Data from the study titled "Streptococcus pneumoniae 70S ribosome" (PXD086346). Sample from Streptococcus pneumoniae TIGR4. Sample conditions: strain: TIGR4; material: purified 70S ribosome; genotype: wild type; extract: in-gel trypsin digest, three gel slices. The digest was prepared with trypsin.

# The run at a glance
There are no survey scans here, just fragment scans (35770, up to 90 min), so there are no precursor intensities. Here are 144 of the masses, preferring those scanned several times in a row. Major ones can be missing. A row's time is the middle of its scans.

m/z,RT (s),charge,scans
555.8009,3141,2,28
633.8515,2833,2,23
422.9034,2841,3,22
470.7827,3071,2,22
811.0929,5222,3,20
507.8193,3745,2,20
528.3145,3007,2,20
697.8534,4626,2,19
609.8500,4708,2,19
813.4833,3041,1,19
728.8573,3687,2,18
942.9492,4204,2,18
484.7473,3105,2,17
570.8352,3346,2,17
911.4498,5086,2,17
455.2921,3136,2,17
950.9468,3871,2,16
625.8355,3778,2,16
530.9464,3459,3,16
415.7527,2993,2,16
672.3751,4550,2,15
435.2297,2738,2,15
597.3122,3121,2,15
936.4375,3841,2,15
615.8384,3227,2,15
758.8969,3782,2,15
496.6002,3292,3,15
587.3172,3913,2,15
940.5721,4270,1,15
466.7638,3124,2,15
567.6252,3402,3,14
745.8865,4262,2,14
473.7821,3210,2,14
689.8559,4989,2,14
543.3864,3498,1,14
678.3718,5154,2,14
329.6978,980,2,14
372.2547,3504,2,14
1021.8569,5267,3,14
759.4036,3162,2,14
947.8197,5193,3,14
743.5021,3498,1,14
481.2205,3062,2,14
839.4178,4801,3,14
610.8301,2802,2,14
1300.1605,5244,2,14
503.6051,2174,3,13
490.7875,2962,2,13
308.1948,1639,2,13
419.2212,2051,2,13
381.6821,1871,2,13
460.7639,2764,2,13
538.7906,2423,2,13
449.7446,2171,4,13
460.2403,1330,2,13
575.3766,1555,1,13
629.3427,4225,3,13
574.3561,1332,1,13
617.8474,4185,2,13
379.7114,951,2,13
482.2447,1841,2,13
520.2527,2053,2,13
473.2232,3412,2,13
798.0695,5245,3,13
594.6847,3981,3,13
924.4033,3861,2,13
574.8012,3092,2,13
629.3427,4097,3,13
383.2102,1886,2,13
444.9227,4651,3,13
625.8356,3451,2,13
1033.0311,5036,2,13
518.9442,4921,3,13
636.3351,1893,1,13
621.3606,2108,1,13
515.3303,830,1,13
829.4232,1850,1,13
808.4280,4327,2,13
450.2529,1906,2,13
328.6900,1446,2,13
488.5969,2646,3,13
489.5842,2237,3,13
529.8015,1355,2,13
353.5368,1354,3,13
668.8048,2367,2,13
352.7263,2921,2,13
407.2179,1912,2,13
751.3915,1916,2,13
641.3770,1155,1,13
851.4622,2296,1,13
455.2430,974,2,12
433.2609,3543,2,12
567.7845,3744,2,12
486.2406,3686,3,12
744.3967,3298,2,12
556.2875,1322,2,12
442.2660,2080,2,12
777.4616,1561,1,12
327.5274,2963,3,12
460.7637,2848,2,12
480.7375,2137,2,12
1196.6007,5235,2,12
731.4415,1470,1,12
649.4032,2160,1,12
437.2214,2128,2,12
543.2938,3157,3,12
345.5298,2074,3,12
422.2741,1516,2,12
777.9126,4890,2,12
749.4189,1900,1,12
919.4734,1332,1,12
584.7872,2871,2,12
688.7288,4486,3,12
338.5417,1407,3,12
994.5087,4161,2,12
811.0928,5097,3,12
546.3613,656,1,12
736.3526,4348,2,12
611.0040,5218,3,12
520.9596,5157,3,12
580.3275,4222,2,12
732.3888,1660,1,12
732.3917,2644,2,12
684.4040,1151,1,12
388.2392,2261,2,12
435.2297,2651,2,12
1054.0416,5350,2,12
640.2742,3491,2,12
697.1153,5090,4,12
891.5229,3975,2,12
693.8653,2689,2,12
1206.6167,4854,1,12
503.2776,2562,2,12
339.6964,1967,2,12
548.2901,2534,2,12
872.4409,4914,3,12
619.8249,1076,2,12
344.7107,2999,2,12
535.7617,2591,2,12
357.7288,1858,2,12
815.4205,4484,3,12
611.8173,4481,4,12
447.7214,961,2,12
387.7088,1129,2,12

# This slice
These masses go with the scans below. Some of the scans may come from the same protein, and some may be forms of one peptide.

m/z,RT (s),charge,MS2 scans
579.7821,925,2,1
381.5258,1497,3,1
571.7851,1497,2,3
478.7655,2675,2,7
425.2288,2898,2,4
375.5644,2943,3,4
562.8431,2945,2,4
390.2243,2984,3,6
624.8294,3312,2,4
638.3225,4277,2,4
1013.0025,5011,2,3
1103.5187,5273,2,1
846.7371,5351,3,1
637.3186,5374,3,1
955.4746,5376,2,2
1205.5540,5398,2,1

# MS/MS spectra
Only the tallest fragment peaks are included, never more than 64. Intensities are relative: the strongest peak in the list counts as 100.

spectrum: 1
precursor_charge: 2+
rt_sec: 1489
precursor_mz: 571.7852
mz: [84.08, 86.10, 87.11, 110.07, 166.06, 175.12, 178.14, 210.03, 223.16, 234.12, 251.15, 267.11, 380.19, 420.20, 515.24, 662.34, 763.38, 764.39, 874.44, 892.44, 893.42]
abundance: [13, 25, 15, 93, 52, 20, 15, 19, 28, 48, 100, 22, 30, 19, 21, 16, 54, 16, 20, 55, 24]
ID: LHETLENMR [secure]
Labelled peaks: immonium L/I (86.10), immonium H (110.07), y1 (175.12), a2 (223.16), b2 (251.15), internal HE (267.11), b3 (380.19), y3 (420.20), y8 2+ (515.24), y6 (763.38), y7 (892.44)

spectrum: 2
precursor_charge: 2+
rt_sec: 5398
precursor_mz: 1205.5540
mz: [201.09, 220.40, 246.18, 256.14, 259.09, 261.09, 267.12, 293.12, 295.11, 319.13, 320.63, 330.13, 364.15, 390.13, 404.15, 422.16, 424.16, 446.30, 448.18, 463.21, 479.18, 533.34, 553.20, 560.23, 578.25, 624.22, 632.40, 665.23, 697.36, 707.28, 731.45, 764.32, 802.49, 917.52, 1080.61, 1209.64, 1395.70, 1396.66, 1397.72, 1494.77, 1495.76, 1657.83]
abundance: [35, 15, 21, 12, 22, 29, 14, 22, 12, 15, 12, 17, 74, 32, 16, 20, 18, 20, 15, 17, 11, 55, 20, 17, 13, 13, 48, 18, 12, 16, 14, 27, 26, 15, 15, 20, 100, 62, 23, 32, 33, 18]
ID: AEYMEEYVGEEYDAVVSSIVK [secure]
Labelled peaks: b2 (201.09), y2 (246.18), internal EE (259.09), internal ME (261.09), internal EY (293.12), b3 (364.15), internal MEE (390.13), y4 (446.30), internal GEEY (479.18), y5 (533.34), y6 (632.40), y8 (802.49), y9 (917.52), y10 (1080.61), y11 (1209.64), y13 (1395.70), y14 (1494.77), y14 isotope (1495.76), y15 (1657.83)

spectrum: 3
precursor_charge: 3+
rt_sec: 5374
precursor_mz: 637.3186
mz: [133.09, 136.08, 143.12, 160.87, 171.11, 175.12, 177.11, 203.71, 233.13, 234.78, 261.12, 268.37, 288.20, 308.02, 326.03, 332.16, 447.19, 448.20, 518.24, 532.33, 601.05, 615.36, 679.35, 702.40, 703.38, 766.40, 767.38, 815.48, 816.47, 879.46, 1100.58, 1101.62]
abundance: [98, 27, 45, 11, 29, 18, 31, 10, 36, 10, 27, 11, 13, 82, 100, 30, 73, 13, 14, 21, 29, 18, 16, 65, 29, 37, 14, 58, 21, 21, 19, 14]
ID: AVEGEPYADVLSM[Oxidation]MLLR [probable]
Labelled peaks: immonium Y (136.08), a2 (143.12), b2 (171.11), y1 (175.12), y2 (288.20), y4 (532.33), y5-CH4SO (615.36), y5 (679.35), y6-CH4SO (702.40), y6 (766.40), y7-CH4SO (815.48)

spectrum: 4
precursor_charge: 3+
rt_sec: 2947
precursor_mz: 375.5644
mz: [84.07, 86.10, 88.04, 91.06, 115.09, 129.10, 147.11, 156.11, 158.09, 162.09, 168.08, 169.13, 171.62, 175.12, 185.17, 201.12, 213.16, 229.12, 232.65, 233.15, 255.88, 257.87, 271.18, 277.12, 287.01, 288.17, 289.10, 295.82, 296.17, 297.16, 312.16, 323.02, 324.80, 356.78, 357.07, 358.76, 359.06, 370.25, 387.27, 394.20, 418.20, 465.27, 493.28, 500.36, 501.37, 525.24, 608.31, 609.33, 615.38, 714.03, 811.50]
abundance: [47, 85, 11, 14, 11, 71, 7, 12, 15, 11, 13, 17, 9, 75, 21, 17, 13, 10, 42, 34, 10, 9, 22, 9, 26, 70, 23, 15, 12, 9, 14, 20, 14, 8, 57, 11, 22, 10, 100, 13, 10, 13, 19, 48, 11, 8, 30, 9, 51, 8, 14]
ID: QGKPVDIVLR [secure]
Labelled peaks: immonium L/I (86.10), immonium D (88.04), a2 (158.09), b2-H2O (168.08), y1 (175.12), internal IV-CO (185.17), internal IV (213.16), internal DI (229.12), y2-NH3 (271.18), b3-H2O (296.17), b3-NH3 (297.16), internal PVD (312.16), y3-NH3 (370.25), y3 (387.27), b4-NH3 (394.20), b5-NH3 (493.28), y4 (500.36), b6-NH3 (608.31), y5 (615.38), y7 (811.50)

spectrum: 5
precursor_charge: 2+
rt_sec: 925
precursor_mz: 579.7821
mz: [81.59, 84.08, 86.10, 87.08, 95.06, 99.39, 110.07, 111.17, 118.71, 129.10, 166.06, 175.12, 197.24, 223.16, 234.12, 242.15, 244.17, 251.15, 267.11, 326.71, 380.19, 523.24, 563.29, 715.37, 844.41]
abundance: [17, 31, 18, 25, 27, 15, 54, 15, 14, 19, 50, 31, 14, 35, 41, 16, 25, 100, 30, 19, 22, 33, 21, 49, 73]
Compared with scan 1, the neutral mass is about 15.99 Da heavier. The peaks in common include that scan's b2, b3 and y1. Shifted by that mass, divided by the ion's charge: that scan's y8 2+ to 523.24.
ID: LHETLENM[Oxidation]R [secure]
Labelled peaks: immonium L/I (86.10), immonium H (110.07), y1 (175.12), a2 (223.16), b2 (251.15), b3 (380.19), y8 2+ (523.24), y6-CH4SO (715.37), y7-CH4SO (844.41)

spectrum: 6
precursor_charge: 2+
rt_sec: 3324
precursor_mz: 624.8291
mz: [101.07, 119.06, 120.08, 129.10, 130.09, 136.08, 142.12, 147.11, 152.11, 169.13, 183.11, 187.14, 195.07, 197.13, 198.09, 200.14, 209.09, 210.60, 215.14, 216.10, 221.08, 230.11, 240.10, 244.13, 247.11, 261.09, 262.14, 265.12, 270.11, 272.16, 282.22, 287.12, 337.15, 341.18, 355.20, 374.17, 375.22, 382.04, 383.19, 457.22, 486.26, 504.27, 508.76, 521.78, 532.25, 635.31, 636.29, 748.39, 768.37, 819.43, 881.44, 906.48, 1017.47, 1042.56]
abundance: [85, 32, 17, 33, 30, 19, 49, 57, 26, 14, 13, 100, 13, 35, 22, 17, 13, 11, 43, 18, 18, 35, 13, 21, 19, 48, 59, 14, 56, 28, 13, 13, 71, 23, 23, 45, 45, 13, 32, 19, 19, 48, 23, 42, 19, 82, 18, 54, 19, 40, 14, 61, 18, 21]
ID: LTQSAIMEIDK [secure]
Labelled peaks: immonium Q (101.07), y1-H2O (129.10), y1-NH3 (130.09), y1 (147.11), a2 (187.14), b2-H2O (197.13), internal QS-H2O (198.09), b2 (215.14), internal QS (216.10), internal TQ (230.11), y2-H2O (244.13), internal ME (261.09), y2 (262.14), internal SAI (272.16), internal IME (374.17), y3 (375.22), y4-H2O (486.26), y4 (504.27), y9-H2O 2+ (508.76), y5 (635.31), y6 (748.39), y7 (819.43)

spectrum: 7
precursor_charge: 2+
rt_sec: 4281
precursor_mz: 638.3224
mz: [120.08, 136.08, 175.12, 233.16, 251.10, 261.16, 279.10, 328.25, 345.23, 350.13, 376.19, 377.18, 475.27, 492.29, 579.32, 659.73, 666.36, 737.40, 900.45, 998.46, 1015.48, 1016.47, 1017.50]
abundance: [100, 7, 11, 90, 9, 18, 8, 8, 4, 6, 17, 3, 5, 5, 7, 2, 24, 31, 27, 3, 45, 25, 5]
ID: FIDYASSFGLR [secure]
Labelled peaks: immonium F (120.08), immonium Y (136.08), y1 (175.12), a2 (233.16), internal DY-CO (251.10), b2 (261.16), internal DY (279.10), y3 (345.23), internal DYA (350.13), b3 (376.19), y4-NH3 (475.27), y4 (492.29), y5 (579.32), y6 (666.36), y7 (737.40), y8 (900.45), y9-NH3 (998.46), y9 (1015.48)

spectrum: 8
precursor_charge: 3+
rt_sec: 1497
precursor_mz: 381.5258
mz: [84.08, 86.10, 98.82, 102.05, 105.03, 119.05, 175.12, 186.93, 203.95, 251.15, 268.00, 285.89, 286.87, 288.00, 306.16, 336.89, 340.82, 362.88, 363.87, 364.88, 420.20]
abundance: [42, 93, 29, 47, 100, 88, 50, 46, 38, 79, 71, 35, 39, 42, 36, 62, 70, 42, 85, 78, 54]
The same neutral mass as scan 1, in a different charge state and at about the same time. The peaks in common include scan 1's b2, y1 and y3.
ID: LHETLENMR [secure]
Labelled peaks: immonium L/I (86.10), immonium E (102.05), y1 (175.12), b2 (251.15), y2 (306.16), y3 (420.20)

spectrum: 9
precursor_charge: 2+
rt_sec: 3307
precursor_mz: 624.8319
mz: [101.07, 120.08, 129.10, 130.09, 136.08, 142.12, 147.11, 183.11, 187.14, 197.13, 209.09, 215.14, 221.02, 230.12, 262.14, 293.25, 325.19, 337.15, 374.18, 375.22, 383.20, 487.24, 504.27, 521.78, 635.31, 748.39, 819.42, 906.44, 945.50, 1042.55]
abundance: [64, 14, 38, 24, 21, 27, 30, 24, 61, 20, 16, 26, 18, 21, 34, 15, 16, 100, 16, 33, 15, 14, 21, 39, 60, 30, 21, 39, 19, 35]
Same precursor as scan 6 and at about the same time. Shared peaks include scan 6's b2, y1, y2, y3, y4, y5, y6 and y7.
ID: LTQSAIMEIDK [secure]
Labelled peaks: immonium Q (101.07), y1-H2O (129.10), y1-NH3 (130.09), y1 (147.11), a2 (187.14), b2-H2O (197.13), b2 (215.14), internal TQ (230.12), y2 (262.14), b3-H2O (325.19), y3 (375.22), y4-NH3 (487.24), y4 (504.27), y5 (635.31), y6 (748.39), y7 (819.42)

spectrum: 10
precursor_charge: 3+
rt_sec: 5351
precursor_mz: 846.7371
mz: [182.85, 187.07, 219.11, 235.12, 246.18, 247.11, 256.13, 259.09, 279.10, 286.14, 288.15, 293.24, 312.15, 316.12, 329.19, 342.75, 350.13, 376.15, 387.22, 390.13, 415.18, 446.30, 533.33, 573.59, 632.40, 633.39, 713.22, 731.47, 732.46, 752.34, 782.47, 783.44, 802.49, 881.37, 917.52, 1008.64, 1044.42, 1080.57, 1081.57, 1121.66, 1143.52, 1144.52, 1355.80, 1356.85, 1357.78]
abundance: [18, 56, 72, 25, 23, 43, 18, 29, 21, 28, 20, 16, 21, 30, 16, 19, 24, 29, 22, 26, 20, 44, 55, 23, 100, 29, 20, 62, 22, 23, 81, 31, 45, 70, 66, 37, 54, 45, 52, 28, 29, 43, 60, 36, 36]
Relative to scan 2, this peptide measures about 128.10 Da heavier. Shared peaks include that scan's y2, y4, y5, y6, y8 and y9. Shifted by that mass: that scan's b2 to 329.19 (b3 here).
ID: KAEYMEEYVGEEYDAVVSSIVK [secure]
Labelled peaks: y2 (246.18), internal VGE (286.14), b5 2+ (312.15), internal GEE (316.12), b3 (329.19), y4 (446.30), y5 (533.33), y6 (632.40), y7 (731.47), b6 (752.34), y8 (802.49), b7 (881.37), y9 (917.52), b8 (1044.42), b9 (1143.52)

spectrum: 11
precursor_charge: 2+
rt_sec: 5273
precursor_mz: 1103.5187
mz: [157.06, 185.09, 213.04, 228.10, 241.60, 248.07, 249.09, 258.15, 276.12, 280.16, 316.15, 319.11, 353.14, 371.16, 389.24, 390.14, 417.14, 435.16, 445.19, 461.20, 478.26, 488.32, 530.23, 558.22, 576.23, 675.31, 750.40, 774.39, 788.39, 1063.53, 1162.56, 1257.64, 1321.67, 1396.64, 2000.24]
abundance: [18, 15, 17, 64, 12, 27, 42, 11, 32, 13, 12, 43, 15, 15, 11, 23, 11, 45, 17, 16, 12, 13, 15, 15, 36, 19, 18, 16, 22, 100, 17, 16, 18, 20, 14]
ID: M[Oxidation]TGEIDFSFVPSEFDVIEK [probable]
Labelled peaks: b2-CH4SO (185.09), b2 (249.09), y2-H2O (258.15), y3 (389.24), b4-H2O (417.14), b4 (435.16), b5-H2O (530.23), internal PSEFD (576.23), y6 (750.40), y9 (1063.53)

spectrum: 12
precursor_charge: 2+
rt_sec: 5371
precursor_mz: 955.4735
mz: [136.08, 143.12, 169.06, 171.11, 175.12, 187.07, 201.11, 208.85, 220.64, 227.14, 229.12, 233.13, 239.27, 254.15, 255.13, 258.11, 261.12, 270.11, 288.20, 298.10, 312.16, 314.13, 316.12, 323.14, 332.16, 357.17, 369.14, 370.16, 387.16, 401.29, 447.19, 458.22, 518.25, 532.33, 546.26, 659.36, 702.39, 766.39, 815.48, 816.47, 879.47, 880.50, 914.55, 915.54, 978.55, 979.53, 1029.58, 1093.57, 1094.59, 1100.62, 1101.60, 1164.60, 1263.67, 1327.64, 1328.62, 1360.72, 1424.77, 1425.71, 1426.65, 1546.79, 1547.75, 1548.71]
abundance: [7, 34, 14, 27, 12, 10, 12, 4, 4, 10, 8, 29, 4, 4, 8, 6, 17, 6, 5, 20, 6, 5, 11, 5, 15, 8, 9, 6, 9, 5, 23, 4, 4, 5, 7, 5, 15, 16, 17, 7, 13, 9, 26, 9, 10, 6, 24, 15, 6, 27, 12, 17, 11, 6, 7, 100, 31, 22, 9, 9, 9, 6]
The same neutral mass as scan 3, at another charge and at about the same time. Shared peaks include scan 3's b2, y1, y2, y4 and y6.
ID: AVEGEPYADVLSM[Oxidation]MLLR [probable]; alternatively AVEGEPYADVLSMM[Oxidation]LLR [outside chance]
The peaks do not settle the modification site.
Labelled peaks for the first candidate: immonium Y (136.08), a2 (143.12), b2 (171.11), y1 (175.12), y2 (288.20), internal EGE-H2O (298.10), internal EGE (316.12), internal PYA (332.16), b4 (357.17), y3 (401.29), internal GEPY (447.19), y4 (532.33), y6-CH4SO (702.39), y6 (766.39), y7-CH4SO (815.48), y7 (879.47), y8 (978.55), y9-CH4SO (1029.58), y9 (1093.57), y10-CH4SO (1100.62), y10 (1164.60), y11-CH4SO (1263.67), y12-CH4SO (1360.72), y14-CH4SO (1546.79)

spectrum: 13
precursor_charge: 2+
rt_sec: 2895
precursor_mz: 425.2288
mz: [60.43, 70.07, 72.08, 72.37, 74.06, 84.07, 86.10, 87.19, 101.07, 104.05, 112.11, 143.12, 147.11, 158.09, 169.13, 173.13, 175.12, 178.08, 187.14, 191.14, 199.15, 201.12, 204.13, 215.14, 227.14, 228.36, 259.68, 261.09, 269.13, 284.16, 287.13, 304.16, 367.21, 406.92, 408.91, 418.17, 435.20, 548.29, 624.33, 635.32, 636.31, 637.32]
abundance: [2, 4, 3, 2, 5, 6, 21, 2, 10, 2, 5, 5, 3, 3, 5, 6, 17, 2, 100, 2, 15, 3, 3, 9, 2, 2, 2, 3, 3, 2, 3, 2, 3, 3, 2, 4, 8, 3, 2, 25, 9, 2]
ID: TLSLMER [secure]
Labelled peaks: a1 (74.06), immonium L/I (86.10), immonium M (104.05), y1-NH3 (158.09), internal LS-CO (173.13), y1 (175.12), a2 (187.14), internal LS (201.12), b2 (215.14), internal ME (261.09), b3-H2O (284.16), y2-NH3 (287.13), y2 (304.16), y3-NH3 (418.17), y3 (435.20), y4 (548.29), y5 (635.32)

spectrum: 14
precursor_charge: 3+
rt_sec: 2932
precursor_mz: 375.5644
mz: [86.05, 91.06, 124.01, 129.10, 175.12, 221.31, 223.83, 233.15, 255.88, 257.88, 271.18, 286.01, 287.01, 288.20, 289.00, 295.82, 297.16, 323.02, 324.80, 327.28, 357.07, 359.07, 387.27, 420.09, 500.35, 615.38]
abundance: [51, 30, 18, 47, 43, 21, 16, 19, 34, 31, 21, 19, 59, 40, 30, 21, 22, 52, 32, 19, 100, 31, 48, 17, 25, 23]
The same precursor as scan 4 and at about the same time. Shared peaks include scan 4's y1, y3, y4 and y5.
ID: QGKPVDIVLR [secure]
Labelled peaks: y1 (175.12), y2 (288.20), b3-NH3 (297.16), y3 (387.27), y4 (500.35), y5 (615.38)

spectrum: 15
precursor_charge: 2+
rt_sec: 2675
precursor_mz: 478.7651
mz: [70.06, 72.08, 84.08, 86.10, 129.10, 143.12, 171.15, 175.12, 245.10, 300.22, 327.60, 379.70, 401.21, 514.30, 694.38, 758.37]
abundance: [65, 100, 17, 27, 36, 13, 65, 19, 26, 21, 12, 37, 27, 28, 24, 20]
ID: VVPM[Oxidation]LPER [secure]
Labelled peaks: immonium P (70.06), immonium V (72.08), immonium L/I (86.10), a2 (171.15), y1 (175.12), internal PM[Oxidation] (245.10), y6 2+ (379.70), y3 (401.21), y4 (514.30), y6 (758.37)

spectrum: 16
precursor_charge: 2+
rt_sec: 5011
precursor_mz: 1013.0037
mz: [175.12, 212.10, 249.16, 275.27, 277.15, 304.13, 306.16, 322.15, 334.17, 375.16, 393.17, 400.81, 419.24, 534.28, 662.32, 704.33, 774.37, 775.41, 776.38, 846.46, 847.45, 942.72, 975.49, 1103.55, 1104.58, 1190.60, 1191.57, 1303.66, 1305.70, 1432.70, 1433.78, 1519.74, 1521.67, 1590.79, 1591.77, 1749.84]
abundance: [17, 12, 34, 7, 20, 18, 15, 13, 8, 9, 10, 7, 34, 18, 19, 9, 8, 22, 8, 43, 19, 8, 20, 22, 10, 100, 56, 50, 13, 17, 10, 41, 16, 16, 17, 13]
ID: IYGTASEISQEALQDIMR [secure]
Labelled peaks: y1 (175.12), a2 (249.16), b2 (277.15), y2 (306.16), b3 (334.17), internal YGTA (393.17), y3 (419.24), y4 (534.28), y5 (662.32), b7-H2O (704.33), y6 (775.41), y7 (846.46), y8 (975.49), y9 (1103.55), y10 (1190.60), y11 (1303.66), y12 (1432.70), y13 (1519.74), y14 (1590.79)

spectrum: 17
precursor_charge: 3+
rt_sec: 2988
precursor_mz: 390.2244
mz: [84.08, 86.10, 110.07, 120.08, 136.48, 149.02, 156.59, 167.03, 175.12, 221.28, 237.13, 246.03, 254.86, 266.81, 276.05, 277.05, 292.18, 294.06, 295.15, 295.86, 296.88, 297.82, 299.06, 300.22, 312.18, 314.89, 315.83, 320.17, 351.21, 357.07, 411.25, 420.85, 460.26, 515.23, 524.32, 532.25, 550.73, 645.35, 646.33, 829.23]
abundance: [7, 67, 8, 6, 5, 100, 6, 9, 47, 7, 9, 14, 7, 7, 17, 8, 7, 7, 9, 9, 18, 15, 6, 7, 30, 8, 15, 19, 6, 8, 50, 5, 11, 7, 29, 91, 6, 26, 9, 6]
ID: RYPDLLVHR [secure]
Labelled peaks: immonium L/I (86.10), immonium H (110.07), y2 2+ (156.59), y1 (175.12), internal VH (237.13), a2 (292.18), y2-NH3 (295.15), y2 (312.18), b2 (320.17), y3 (411.25), b4-NH3 (515.23), y4 (524.32), b4 (532.25)

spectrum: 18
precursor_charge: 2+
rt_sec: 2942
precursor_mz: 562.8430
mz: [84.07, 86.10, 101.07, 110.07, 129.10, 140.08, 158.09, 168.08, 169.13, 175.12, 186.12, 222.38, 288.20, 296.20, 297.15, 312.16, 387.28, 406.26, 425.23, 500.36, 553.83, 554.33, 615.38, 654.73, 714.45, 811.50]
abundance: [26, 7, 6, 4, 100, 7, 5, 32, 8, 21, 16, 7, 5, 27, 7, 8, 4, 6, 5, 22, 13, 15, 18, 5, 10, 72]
The same neutral mass as scan 4, at another charge and at about the same time. The peaks in common include that scan's y1, y3, y4, y5 and y7.
ID: QGKPVDIVLR [secure]
Labelled peaks: immonium L/I (86.10), a1 (101.07), a2 (158.09), b2-H2O (168.08), y1 (175.12), internal GK (186.12), y2 (288.20), b3-NH3 (297.15), internal PVD (312.16), y3 (387.28), y7 2+ (406.26), y4 (500.36), parent-H2O 2+ (553.83), parent-NH3 2+ (554.33), y5 (615.38), y6 (714.45), y7 (811.50)

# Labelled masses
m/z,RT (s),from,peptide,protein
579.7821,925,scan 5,LHETLENM[Oxidation]R,rnr
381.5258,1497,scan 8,LHETLENMR,rnr
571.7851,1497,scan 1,LHETLENMR,rnr
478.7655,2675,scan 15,VVPM[Oxidation]LPER,rnr
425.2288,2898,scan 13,TLSLMER,rnr
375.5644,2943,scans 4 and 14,QGKPVDIVLR,rnr
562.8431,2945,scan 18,QGKPVDIVLR,rnr
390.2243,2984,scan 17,RYPDLLVHR,rnr
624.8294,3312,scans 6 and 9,LTQSAIMEIDK,rnr
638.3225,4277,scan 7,FIDYASSFGLR,rnr
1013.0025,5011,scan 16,IYGTASEISQEALQDIMR,rnr
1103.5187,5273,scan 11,M[Oxidation]TGEIDFSFVPSEFDVIEK,rnr
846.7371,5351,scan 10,KAEYMEEYVGEEYDAVVSSIVK,rnr
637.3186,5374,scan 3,AVEGEPYADVLSM[Oxidation]MLLR,rnr
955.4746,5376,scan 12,AVEGEPYADVLSM[Oxidation]MLLR (site uncertain),rnr
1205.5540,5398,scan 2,AEYMEEYVGEEYDAVVSSIVK,rnr

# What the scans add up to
- Scans 1, 2, 3, 4, 5, 6, 7, 8, 9, 10, 11, 12, 13, 14, 15, 16, 17 and 18: 12 peptides of Ribonuclease R (rnr, A0A0H2UPW1). These scans cover residues 38-44, 319-326, 341-351, 403-411, 431-440, 487-532, 563-571, 616-637 and 695-713 of its 784 residues.